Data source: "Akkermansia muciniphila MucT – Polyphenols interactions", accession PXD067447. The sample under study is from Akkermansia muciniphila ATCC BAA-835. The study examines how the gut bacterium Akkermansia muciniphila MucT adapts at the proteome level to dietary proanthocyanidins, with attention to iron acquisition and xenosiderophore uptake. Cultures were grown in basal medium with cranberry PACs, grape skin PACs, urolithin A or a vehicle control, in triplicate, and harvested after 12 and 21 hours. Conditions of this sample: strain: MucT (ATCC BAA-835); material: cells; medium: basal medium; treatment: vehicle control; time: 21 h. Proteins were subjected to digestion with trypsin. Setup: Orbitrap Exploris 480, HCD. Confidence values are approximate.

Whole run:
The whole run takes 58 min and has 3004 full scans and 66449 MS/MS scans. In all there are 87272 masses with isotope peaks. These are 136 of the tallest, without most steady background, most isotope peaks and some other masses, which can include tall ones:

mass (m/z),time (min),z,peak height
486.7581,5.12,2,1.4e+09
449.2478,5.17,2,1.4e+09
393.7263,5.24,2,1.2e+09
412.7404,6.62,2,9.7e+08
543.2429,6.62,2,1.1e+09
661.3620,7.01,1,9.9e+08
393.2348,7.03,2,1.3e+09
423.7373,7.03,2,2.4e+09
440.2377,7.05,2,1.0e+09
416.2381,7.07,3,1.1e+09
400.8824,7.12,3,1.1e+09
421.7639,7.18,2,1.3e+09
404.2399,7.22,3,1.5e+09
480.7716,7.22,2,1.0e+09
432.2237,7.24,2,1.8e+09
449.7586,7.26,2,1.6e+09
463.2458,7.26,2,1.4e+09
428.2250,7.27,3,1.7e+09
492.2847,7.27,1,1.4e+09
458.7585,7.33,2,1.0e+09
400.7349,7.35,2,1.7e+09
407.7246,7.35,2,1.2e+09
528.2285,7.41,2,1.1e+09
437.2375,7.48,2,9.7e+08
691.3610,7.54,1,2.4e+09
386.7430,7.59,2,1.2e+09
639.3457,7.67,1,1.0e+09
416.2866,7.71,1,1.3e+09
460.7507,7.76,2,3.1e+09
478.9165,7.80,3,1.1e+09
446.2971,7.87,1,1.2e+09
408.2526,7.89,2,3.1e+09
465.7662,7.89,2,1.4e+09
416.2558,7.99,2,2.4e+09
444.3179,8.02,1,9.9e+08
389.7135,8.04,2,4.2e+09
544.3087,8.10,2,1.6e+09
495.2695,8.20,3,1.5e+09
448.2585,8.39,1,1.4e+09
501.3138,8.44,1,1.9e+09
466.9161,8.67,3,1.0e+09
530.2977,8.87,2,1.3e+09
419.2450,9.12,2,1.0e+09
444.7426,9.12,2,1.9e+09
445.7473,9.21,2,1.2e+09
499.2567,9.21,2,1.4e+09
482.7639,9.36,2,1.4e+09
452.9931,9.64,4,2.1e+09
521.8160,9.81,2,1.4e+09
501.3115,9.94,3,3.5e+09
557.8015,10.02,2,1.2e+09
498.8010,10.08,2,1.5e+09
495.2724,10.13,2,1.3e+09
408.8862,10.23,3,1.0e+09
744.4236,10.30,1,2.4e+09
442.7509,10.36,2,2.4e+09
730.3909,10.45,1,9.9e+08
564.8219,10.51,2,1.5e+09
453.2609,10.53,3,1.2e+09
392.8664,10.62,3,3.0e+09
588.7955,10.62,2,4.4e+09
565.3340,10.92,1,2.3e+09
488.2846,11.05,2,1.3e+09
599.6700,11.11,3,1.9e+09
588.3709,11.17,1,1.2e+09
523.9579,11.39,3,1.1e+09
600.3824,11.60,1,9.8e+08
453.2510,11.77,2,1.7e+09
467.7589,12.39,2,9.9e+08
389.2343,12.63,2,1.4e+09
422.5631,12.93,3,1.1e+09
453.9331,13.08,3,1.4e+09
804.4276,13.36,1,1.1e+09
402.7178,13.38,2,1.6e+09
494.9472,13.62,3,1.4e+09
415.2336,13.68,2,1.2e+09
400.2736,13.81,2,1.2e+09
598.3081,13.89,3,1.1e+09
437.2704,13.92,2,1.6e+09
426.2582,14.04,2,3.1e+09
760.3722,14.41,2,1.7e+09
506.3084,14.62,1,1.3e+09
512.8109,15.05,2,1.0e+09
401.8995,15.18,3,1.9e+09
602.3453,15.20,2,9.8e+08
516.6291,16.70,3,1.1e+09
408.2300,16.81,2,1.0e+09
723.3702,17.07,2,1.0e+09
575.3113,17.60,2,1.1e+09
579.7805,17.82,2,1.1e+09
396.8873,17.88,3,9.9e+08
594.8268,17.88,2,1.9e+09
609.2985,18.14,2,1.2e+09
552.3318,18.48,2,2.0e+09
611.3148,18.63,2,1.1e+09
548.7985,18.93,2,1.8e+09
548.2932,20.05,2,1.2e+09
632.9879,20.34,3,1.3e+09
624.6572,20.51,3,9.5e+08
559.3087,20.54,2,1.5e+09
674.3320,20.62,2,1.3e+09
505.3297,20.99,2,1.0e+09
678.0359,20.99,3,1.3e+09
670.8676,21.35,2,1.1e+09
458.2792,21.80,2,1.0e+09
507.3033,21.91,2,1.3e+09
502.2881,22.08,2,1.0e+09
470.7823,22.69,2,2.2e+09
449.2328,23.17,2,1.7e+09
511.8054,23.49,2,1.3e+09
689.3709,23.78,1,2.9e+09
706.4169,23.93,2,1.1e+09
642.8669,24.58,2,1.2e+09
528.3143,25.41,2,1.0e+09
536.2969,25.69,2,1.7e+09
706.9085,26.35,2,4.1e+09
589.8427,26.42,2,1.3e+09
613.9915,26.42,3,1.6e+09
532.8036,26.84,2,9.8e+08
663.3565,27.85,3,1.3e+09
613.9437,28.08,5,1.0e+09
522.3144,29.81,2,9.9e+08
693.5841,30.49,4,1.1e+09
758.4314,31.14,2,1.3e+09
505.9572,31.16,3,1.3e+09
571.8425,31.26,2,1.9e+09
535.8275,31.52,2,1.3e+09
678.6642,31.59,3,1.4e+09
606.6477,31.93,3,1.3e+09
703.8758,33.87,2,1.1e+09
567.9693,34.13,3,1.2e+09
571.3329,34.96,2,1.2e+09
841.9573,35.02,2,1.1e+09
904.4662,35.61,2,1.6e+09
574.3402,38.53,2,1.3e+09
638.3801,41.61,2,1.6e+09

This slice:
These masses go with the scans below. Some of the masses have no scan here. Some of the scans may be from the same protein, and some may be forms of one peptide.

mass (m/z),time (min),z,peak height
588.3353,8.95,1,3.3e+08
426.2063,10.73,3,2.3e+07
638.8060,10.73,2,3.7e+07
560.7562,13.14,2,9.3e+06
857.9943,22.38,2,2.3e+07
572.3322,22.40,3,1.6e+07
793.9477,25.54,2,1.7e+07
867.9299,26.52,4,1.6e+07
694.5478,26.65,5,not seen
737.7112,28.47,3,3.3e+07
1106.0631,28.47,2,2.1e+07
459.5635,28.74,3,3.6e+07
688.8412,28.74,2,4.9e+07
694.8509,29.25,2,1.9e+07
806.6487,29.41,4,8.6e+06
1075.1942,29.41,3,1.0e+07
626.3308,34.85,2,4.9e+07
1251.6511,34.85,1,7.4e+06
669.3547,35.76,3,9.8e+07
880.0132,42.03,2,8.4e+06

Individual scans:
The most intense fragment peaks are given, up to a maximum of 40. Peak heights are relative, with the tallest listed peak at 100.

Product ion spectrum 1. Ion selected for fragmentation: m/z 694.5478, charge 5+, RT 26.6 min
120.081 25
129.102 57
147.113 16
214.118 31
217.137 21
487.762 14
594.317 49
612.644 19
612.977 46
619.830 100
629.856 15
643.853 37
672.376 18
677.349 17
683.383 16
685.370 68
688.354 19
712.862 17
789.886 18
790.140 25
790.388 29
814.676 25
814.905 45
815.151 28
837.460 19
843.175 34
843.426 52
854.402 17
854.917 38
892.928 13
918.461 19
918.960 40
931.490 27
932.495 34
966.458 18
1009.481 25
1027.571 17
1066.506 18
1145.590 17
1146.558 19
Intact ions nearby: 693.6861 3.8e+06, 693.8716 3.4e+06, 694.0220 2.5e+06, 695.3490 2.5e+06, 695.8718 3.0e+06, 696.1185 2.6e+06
Likeliest peptide: VNVSQDMGDRRGQANVGFLADPSYTRPVYGAK (60%)
Peak assignments: 120.081 = immonium F, 129.102 = y1-H2O, 147.113 = y1, 214.118 = b2, 619.830 = y11 2+, 677.349 = y12 2+, 712.862 = y13 2+, 892.928 = b17 2+, 966.458 = b18 2+

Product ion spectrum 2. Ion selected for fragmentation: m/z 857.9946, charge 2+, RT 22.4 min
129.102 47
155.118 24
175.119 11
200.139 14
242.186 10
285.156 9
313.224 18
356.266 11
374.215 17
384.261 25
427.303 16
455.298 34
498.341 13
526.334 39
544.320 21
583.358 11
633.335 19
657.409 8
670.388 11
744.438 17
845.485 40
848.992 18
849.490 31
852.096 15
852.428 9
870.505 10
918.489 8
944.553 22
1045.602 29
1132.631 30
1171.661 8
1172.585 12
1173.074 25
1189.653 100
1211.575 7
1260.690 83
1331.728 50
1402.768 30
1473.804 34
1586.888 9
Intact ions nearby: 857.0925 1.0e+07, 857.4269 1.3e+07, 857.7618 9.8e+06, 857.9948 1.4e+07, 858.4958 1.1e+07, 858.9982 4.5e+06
Likeliest peptide: KLAAAAGSTVTSLGIAQR (99%)
Peak assignments: 175.119 = y1, 242.186 = b2, 285.156 = AAAA internal, 313.224 = b3, 356.266 = a4, 374.215 = y3, 384.261 = b4, 427.303 = a5, 455.298 = b5, 498.341 = a6, 526.334 = b6, 544.320 = y5, 583.358 = b7, 657.409 = y6, 670.388 = b8, 744.438 = y7, 845.485 = y8, 848.992 = prec-H2O 2+, 849.490 = prec-H2O 2+ iso1, 870.505 = b10, 944.553 = y9, 1045.602 = y10, 1132.631 = y11, 1171.661 = b13, 1189.653 = y12, 1260.690 = y13, 1331.728 = y14, 1402.768 = y15, 1473.804 = y16, 1586.888 = y17

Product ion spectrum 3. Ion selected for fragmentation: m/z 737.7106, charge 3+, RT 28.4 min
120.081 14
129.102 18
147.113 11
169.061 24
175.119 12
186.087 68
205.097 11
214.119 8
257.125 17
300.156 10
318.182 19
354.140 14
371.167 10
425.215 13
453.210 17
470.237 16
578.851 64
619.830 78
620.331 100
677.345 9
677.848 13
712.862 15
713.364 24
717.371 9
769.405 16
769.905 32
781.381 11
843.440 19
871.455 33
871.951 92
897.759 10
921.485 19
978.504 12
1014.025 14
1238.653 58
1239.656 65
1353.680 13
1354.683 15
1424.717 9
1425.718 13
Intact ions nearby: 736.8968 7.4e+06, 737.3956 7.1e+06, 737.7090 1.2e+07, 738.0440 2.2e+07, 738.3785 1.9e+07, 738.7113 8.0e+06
Likeliest peptide: GQANVGFLADPSYTRPVYGAK (90%)
Peak assignments: 120.081 = immonium F, 129.102 = y1-H2O, 147.113 = y1, 169.061 = b2-NH3, 186.087 = b2, 205.097 = GF internal, 214.119 = NV internal, 257.125 = b3, 300.156 = LAD internal, 318.182 = GFL internal, 354.140 = b4-NH3, 371.167 = b4, 453.210 = b5-NH3, 470.237 = b5, 619.830 = y11 2+, 620.331 = y11 2+ iso1, 677.345 = y12 2+, 677.848 = y12 2+ iso1, 712.862 = y13 2+, 713.364 = y13 2+ iso1, 769.405 = y14 2+, 871.455 = y16 2+, 1238.653 = y11, 1239.656 = y11 iso1, 1353.680 = y12, 1354.683 = y12 iso1, 1424.717 = y13, 1425.718 = y13 iso1

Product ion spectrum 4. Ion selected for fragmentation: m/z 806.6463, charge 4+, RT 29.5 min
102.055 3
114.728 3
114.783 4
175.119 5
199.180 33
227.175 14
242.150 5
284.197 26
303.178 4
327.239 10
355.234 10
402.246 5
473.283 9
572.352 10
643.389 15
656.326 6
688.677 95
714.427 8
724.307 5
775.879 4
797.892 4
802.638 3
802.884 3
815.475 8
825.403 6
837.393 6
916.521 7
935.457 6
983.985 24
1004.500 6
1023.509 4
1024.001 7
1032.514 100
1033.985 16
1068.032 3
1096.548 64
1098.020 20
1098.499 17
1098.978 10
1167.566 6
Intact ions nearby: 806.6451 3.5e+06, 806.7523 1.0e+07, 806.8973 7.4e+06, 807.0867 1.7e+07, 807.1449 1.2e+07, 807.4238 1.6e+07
Likeliest peptide: MDGYRESGSAGNAGLKVEDQELTTAAVAVGAR (90%)
Peak assignments: 102.055 = immonium E, 175.119 = y1, 303.178 = y3, 402.246 = y4, 473.283 = y5, 572.352 = y6, 643.389 = y7, 714.427 = y8, 815.475 = y9, 837.393 = b24 3+, 916.521 = y10

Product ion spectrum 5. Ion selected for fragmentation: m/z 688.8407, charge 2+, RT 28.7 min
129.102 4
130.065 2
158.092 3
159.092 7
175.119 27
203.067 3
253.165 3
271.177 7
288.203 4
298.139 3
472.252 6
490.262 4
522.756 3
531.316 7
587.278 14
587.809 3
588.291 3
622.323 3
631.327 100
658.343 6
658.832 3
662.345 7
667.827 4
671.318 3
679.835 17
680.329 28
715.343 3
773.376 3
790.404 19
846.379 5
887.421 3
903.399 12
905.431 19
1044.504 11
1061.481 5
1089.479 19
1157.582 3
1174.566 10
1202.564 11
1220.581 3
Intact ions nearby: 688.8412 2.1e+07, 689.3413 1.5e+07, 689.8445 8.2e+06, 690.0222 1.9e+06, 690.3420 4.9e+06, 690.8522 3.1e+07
Likeliest peptide: DSLRDQMGWIR (99%)
Peak assignments: 158.092 = y1-NH3, 159.092 = immonium W, 175.119 = y1, 203.067 = b2, 271.177 = y2-NH3, 288.203 = y2, 298.139 = b3-H2O, 472.252 = b4, 522.756 = y8-NH3 2+, 587.278 = b5, 587.809 = y9 2+, 622.323 = y10-H2O 2+, 631.327 = y10 2+, 662.345 = y5, 679.835 = prec-H2O 2+, 680.329 = prec-NH3 2+, 715.343 = b6, 773.376 = y6-NH3, 790.404 = y6, 846.379 = b7, 887.421 = y7-H2O, 903.399 = b8, 905.431 = y7, 1044.504 = y8-NH3, 1061.481 = a9, 1089.479 = b9, 1157.582 = y9-NH3, 1174.566 = a10, 1202.564 = b10

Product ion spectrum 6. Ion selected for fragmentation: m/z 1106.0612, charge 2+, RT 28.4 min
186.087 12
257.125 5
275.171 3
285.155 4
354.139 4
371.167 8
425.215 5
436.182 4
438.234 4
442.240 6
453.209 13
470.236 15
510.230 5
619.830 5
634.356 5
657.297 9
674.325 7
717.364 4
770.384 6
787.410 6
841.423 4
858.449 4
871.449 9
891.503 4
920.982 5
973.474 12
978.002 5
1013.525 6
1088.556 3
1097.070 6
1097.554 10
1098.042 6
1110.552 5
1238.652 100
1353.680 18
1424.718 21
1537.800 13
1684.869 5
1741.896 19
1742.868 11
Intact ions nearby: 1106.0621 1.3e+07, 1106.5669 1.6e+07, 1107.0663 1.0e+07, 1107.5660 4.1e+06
The same neutral mass as scan 3, at another charge and at about the same time. Recurring here: scan 3's b3, b4, b5, y11, y11 2+, y12, y13 and y16 2+.
Likeliest peptide: GQANVGFLADPSYTRPVYGAK (99%)
Peak assignments: 186.087 = b2, 257.125 = b3, 275.171 = y3, 285.155 = ANV internal, 354.139 = b4-NH3, 371.167 = b4, 438.234 = y4, 442.240 = a5, 453.209 = b5-NH3, 470.236 = b5, 510.230 = b6-NH3, 619.830 = y11 2+, 634.356 = y6, 657.297 = b7-NH3, 674.325 = b7, 770.384 = b8-NH3, 787.410 = b8, 841.423 = b9-NH3, 858.449 = b9, 871.449 = y16 2+, 891.503 = y8, 920.982 = y17 2+, 973.474 = b10, 978.002 = y18 2+, 1013.525 = y19 2+, 1097.554 = prec-NH3 2+, 1238.652 = y11, 1353.680 = y12, 1424.718 = y13, 1537.800 = y14, 1684.869 = y15, 1741.896 = y16

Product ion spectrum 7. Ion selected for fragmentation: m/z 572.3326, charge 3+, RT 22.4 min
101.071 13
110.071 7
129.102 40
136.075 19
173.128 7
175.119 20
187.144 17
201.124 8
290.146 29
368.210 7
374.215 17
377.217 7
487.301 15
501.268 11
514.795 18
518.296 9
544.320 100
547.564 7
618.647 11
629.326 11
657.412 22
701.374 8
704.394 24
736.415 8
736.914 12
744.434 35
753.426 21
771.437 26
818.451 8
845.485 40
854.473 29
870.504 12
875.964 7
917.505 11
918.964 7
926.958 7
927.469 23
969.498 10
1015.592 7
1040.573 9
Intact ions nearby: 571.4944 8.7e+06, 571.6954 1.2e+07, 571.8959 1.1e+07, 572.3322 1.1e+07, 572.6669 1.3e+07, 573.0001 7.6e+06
Same neutral mass as scan 2, in a different charge state and at about the same time. The peaks in common include that scan's b10, y1, y3, y5, y7 and y8.
Likeliest peptide: KLAAAAGSTVTSLGIAQR (90%)
Peak assignments: 101.071 = immonium Q, 173.128 = TV-CO internal, 175.119 = y1, 201.124 = TV internal, 374.215 = y3, 377.217 = b9-H2O 2+, 487.301 = y4, 514.795 = y10-NH3 2+, 544.320 = y5, 744.434 = y7, 753.426 = b9-H2O, 771.437 = b9, 845.485 = y8, 870.504 = b10, 1040.573 = b12-H2O

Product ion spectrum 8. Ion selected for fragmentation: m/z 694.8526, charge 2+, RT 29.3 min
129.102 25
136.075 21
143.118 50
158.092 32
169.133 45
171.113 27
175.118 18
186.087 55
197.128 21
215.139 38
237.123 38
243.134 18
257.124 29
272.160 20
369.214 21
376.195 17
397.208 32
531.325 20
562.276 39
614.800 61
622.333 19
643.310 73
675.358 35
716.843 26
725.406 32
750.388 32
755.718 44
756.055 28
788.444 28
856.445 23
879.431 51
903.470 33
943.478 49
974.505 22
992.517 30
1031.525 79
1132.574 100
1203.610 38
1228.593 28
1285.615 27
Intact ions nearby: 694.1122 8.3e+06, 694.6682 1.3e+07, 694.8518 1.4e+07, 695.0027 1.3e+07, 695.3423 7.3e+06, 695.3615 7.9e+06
Likeliest peptide: NAATGADILWNSR (50%) or NAATGADLLWNSR (50%)
Peak assignments, assuming the first: 158.092 = a2, 175.118 = y1, 186.087 = b2, 257.124 = b3, 376.195 = y3, 562.276 = y4, 675.358 = y5, 788.444 = y6, 903.470 = y7, 974.505 = y8, 1031.525 = y9, 1132.574 = y10, 1203.610 = y11
Another precursor seems to contribute: GITYTNFGPGMSMGHSVVAR (3+), giving 171.113 = b2, 272.160 = b3, 531.325 = y5, 725.406 = y7, 856.445 = y8, 943.478 = y9, 1228.593 = y12, 1285.615 = y13

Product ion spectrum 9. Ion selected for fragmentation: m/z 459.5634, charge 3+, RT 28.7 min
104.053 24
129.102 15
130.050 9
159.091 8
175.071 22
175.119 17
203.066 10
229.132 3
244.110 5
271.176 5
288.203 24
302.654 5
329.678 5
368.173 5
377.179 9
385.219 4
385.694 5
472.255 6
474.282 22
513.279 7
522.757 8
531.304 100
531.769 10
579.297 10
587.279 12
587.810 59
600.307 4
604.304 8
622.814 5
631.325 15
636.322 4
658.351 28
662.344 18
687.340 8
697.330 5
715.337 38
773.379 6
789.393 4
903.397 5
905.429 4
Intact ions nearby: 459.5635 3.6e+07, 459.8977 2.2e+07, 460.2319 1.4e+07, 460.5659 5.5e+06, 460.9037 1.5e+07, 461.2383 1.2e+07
Same neutral mass as scan 5, in a different charge state and at about the same time. Recurring here: that scan's b6, b8, y1, y2, y5, y7, y9 2+ and y10 2+.
Likeliest peptide: DSLRDQMGWIR (99%)
Peak assignments: 104.053 = immonium M, 159.091 = immonium W, 175.071 = a2, 175.119 = y1, 203.066 = b2, 229.132 = y3-NH3 2+, 244.110 = GW internal, 271.176 = y2-NH3, 288.203 = y2, 385.219 = LRD internal, 472.255 = b4, 474.282 = y3, 513.279 = LRDQ internal, 522.757 = y8-NH3 2+, 531.304 = y4, 579.297 = y9-NH3 2+, 587.279 = b5, 587.810 = y9 2+, 622.814 = y10-NH3 2+, 631.325 = y10 2+, 662.344 = y5, 687.340 = a6, 697.330 = b6-H2O, 715.337 = b6, 773.379 = y6-NH3, 903.397 = b8, 905.429 = y7

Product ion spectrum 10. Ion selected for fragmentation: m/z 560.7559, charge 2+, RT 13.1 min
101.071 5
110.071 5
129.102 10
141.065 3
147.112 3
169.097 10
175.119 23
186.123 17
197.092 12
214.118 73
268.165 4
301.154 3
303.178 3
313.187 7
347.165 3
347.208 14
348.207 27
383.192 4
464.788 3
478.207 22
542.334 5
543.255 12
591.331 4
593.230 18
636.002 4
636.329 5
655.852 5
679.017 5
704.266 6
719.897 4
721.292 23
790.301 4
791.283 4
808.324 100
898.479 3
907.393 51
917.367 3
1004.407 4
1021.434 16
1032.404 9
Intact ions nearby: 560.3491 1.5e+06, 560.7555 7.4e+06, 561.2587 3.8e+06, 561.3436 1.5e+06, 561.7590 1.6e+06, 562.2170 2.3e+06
Likeliest peptide: VNVSQDMGDR (99%)
Peak assignments: 101.071 = immonium Q, 175.119 = y1, 186.123 = a2, 197.092 = b2-NH3, 214.118 = b2, 313.187 = b3, 347.165 = y3, 383.192 = b4-NH3, 478.207 = y4, 593.230 = y5, 704.266 = y6-NH3, 721.292 = y6, 808.324 = y7, 907.393 = y8, 1004.407 = y9-NH3, 1021.434 = y9

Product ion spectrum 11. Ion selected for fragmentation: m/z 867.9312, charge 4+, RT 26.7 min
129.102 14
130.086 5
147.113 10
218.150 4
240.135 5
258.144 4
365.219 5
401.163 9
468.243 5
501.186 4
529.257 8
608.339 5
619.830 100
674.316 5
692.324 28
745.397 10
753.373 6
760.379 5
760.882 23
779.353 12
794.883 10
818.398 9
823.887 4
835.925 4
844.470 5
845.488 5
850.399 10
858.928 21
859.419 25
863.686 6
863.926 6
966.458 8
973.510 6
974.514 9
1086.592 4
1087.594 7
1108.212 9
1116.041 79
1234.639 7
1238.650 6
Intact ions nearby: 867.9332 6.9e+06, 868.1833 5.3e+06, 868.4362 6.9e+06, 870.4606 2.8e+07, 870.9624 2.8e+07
Relative to scan 3, this peptide measures about 1257.59 Da heavier. The peaks in common include that scan's y1, y11 and y11 2+.
Likeliest peptide: VNVSQDMGDRRGQANVGFLADPSYTRPVYGAK (60%)
Peak assignments: 129.102 = y1-H2O, 130.086 = y1-NH3, 147.113 = y1, 218.150 = y2, 258.144 = y3-NH3, 619.830 = y11 2+, 760.882 = y14-NH3 2+, 863.686 = prec-NH3 4+, 966.458 = b18 2+, 1108.212 = b31 3+, 1116.041 = b21 2+, 1238.650 = y11

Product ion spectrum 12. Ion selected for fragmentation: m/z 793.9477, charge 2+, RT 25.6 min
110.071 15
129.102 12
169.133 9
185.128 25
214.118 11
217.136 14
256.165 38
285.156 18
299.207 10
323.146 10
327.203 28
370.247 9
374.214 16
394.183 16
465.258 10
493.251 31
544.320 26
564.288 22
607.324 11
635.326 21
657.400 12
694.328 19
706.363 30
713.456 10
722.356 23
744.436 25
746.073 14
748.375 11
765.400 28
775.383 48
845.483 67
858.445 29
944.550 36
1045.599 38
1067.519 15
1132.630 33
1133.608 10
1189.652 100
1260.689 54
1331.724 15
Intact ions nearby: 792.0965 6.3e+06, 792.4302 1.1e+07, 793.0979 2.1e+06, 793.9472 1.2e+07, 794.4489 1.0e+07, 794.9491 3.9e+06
Against scan 2, the neutral mass is about 128.09 Da lighter. The peaks in common include that scan's y7, y8, y9, y10, y11, y12, y13 and y14. Moved by the same mass: scan 2's b3 to 185.128 (b2 here), b4 to 256.165 (b3 here), b5 to 327.203 (b4 here).
Likeliest peptide: LAAAAGSTVTSLGIAQR (99%)
Peak assignments: 185.128 = b2, 214.118 = AAA internal, 256.165 = b3, 285.156 = AAAA internal, 299.207 = a4, 327.203 = b4, 374.214 = y3, 544.320 = y5, 657.400 = y6, 744.436 = y7, 845.483 = y8, 944.550 = y9, 1045.599 = y10, 1132.630 = y11, 1189.652 = y12, 1260.689 = y13, 1331.724 = y14

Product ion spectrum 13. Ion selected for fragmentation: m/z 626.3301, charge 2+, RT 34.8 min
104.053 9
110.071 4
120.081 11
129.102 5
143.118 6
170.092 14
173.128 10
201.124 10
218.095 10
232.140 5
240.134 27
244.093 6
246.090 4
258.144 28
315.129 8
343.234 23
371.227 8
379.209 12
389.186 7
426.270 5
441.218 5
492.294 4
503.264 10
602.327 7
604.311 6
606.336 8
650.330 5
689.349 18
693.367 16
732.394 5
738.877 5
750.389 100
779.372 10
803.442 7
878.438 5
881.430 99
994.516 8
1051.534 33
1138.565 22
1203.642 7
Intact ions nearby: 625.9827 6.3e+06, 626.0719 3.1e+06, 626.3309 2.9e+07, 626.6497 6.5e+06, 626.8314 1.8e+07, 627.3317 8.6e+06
Likeliest peptide: LSGLMGSNIFGR (99%)
Peak assignments: 104.053 = immonium M, 120.081 = immonium F, 173.128 = a2, 201.124 = b2, 232.140 = y2, 240.134 = b3-H2O, 258.144 = b3, 343.234 = a4, 371.227 = b4, 379.209 = y3, 389.186 = SGLM internal, 441.218 = y8 2+, 492.294 = y4, 606.336 = y5, 693.367 = y6, 750.389 = y7, 881.430 = y8, 994.516 = y9, 1051.534 = y10, 1138.565 = y11

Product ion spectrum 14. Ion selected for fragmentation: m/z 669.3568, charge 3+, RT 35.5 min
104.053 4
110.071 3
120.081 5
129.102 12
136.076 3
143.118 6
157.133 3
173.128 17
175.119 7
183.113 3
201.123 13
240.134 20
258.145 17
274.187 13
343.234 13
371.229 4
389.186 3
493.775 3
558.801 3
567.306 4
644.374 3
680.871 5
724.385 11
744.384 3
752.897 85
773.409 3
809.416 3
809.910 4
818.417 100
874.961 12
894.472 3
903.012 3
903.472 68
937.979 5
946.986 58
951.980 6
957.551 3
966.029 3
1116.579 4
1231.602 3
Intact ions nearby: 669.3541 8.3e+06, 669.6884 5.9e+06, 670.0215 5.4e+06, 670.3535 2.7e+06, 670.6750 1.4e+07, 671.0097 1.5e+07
Compared with scan 13, the neutral mass is about 754.40 Da heavier. Shared peaks include scan 13's b2, b3 and b4. Shifted by that mass, divided by the ion's charge: scan 13's y8 2+ to 818.417 (y15 2+ here).
Likeliest peptide: LSGLMGSNIFGREALGEVR (99%)
Peak assignments: 104.053 = immonium M, 120.081 = immonium F, 173.128 = a2, 175.119 = y1, 183.113 = b2-H2O, 201.123 = b2, 240.134 = b3-H2O, 258.145 = b3, 274.187 = y2, 343.234 = a4, 371.229 = b4, 389.186 = SGLM internal, 493.775 = y9 2+, 567.306 = y10 2+, 644.374 = y6, 680.871 = y12 2+, 724.385 = y13 2+, 744.384 = y14-NH3 2+, 752.897 = y14 2+, 773.409 = y7, 809.416 = y15-H2O 2+, 809.910 = y15-NH3 2+, 818.417 = y15 2+, 874.961 = y16 2+, 894.472 = y17-H2O 2+, 903.472 = y17 2+, 937.979 = y18-H2O 2+, 946.986 = y18 2+, 1116.579 = y10-NH3

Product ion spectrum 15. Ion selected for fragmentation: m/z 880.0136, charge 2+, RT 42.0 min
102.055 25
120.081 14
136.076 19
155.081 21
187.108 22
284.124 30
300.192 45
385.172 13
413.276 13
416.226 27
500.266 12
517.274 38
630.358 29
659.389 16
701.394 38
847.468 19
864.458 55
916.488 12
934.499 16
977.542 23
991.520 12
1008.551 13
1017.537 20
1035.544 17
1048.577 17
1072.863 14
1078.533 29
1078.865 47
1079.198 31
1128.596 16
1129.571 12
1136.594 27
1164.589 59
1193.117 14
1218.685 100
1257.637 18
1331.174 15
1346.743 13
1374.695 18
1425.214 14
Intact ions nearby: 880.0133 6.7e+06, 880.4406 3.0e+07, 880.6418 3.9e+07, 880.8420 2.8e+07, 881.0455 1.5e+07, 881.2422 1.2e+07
Likeliest peptide: SVILQPLFNASIVTTR (90%)
Peak assignments: 120.081 = immonium F, 187.108 = b2, 300.192 = b3, 413.276 = b4, 991.520 = y9-NH3, 1008.551 = y9, 1218.685 = y11, 1346.743 = y12
Another precursor seems to contribute: LLRFESTSTEPGETTSFEEYLTRMKEGQTAIYALTGPSR (5+), giving 416.226 = y4, 517.274 = y5, 630.358 = y6, 659.389 = b5, 701.394 = y7, 847.468 = b7, 864.458 = y8, 934.499 = b8, 977.542 = y9, 1035.544 = b9, 1048.577 = y10, 1164.589 = b10

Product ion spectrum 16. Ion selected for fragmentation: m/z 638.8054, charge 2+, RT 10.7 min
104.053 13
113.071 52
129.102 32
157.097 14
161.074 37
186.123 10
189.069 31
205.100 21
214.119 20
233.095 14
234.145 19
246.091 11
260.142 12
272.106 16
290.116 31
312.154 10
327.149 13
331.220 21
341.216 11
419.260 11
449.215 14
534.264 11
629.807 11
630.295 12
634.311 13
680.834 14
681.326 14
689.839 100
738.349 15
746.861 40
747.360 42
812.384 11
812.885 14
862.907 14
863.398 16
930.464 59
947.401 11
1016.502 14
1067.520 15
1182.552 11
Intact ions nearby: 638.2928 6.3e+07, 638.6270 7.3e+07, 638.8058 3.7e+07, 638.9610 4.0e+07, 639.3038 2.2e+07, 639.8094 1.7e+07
Against scan 10, this peptide measures about 156.10 Da heavier. Recurring here: that scan's b2. Moved by the same mass: that scan's y1 to 331.220 (y2 here), y4 to 634.311 (y5 here).
Likeliest peptide: VNVSQDMGDRR (90%)
Peak assignments: 104.053 = immonium M, 186.123 = a2, 214.119 = b2, 331.220 = y2, 629.807 = prec-H2O 2+, 630.295 = prec-NH3 2+, 634.311 = y5, 947.401 = y8-NH3
Another precursor seems to contribute: GMTMNPVDHPNGGGEGKSK (3+), giving 189.069 = b2, 234.145 = y2, 290.116 = b3, 419.260 = y4, 930.464 = y10, 1067.520 = y11, 1182.552 = y12

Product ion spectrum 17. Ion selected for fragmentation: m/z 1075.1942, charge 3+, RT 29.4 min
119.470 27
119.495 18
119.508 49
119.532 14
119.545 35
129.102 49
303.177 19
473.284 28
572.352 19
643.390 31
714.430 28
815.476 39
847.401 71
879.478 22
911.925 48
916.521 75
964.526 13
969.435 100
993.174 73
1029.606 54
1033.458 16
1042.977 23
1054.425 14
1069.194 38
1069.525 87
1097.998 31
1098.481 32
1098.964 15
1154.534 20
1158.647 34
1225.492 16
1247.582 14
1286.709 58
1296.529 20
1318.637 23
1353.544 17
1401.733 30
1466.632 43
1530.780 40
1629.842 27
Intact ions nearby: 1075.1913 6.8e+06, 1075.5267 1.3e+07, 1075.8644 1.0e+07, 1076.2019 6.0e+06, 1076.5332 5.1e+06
Same neutral mass as scan 4, at another charge and at about the same time. Shared peaks include scan 4's y3, y5, y6, y7, y8, y9 and y10.
Likeliest peptide: MDGYRESGSAGNAGLKVEDQELTTAAVAVGAR (99%)
Peak assignments: 303.177 = y3, 473.284 = y5, 572.352 = y6, 643.390 = y7, 714.430 = y8, 815.476 = y9, 847.401 = b17 2+, 879.478 = y17 2+, 911.925 = b18 2+, 916.521 = y10, 964.526 = y19 2+, 969.435 = b19 2+, 993.174 = y30 3+, 1029.606 = y11, 1033.458 = b20 2+, 1054.425 = b10, 1069.194 = prec-H2O 3+, 1069.525 = prec-NH3 3+, 1097.998 = b21 2+, 1154.534 = b22 2+, 1158.647 = y12, 1225.492 = b12, 1286.709 = y13, 1296.529 = b13, 1353.544 = b14, 1401.733 = y14, 1466.632 = b15, 1530.780 = y15, 1629.842 = y16

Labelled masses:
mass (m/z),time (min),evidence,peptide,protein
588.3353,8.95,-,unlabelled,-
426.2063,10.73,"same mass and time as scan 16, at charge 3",VNVSQDMGDRR,Outer membrane autotransporter barrel domain protein (B2ULH1)
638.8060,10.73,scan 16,VNVSQDMGDRR,Outer membrane autotransporter barrel domain protein (B2ULH1)
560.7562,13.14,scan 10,VNVSQDMGDR,Outer membrane autotransporter barrel domain protein (B2ULH1)
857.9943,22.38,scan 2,KLAAAAGSTVTSLGIAQR,Outer membrane autotransporter barrel domain protein (B2ULH1)
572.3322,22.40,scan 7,KLAAAAGSTVTSLGIAQR,Outer membrane autotransporter barrel domain protein (B2ULH1)
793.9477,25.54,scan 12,LAAAAGSTVTSLGIAQR,Outer membrane autotransporter barrel domain protein (B2ULH1)
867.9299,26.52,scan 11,VNVSQDMGDRRGQANVGFLADPSYTRPVYGAK (uncertain),"Outer membrane autotransporter barrel domain protein (B2ULH1), if the peptide is right"
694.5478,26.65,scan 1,VNVSQDMGDRRGQANVGFLADPSYTRPVYGAK (uncertain),"Outer membrane autotransporter barrel domain protein (B2ULH1), if the peptide is right"
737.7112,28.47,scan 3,GQANVGFLADPSYTRPVYGAK,Outer membrane autotransporter barrel domain protein (B2ULH1)
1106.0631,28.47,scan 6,GQANVGFLADPSYTRPVYGAK,Outer membrane autotransporter barrel domain protein (B2ULH1)
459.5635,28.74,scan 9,DSLRDQMGWIR,Outer membrane autotransporter barrel domain protein (B2ULH1)
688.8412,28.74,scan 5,DSLRDQMGWIR,Outer membrane autotransporter barrel domain protein (B2ULH1)
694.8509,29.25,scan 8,NAATGADILWNSR (I or L uncertain),Outer membrane autotransporter barrel domain protein (B2ULH1)
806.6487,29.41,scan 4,MDGYRESGSAGNAGLKVEDQELTTAAVAVGAR,Outer membrane autotransporter barrel domain protein (B2ULH1)
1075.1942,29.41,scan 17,MDGYRESGSAGNAGLKVEDQELTTAAVAVGAR,Outer membrane autotransporter barrel domain protein (B2ULH1)
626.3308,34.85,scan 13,LSGLMGSNIFGR,Outer membrane autotransporter barrel domain protein (B2ULH1)
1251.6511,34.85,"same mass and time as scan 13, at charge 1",LSGLMGSNIFGR,Outer membrane autotransporter barrel domain protein (B2ULH1)
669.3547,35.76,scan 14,LSGLMGSNIFGREALGEVR,Outer membrane autotransporter barrel domain protein (B2ULH1)
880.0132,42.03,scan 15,SVILQPLFNASIVTTR,Outer membrane autotransporter barrel domain protein (B2ULH1)

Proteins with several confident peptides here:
- Scans 2, 3, 4, 5, 6, 7, 8, 9, 10, 12, 13, 14, 15, 16 and 17: 11 peptides of Outer membrane autotransporter barrel domain protein (Amuc_1537, B2ULH1). These scans cover residues 2780-2792, 2823-2851 and 3007-3105 of its 3152 residues. Scans 1 and 11 may belong here too.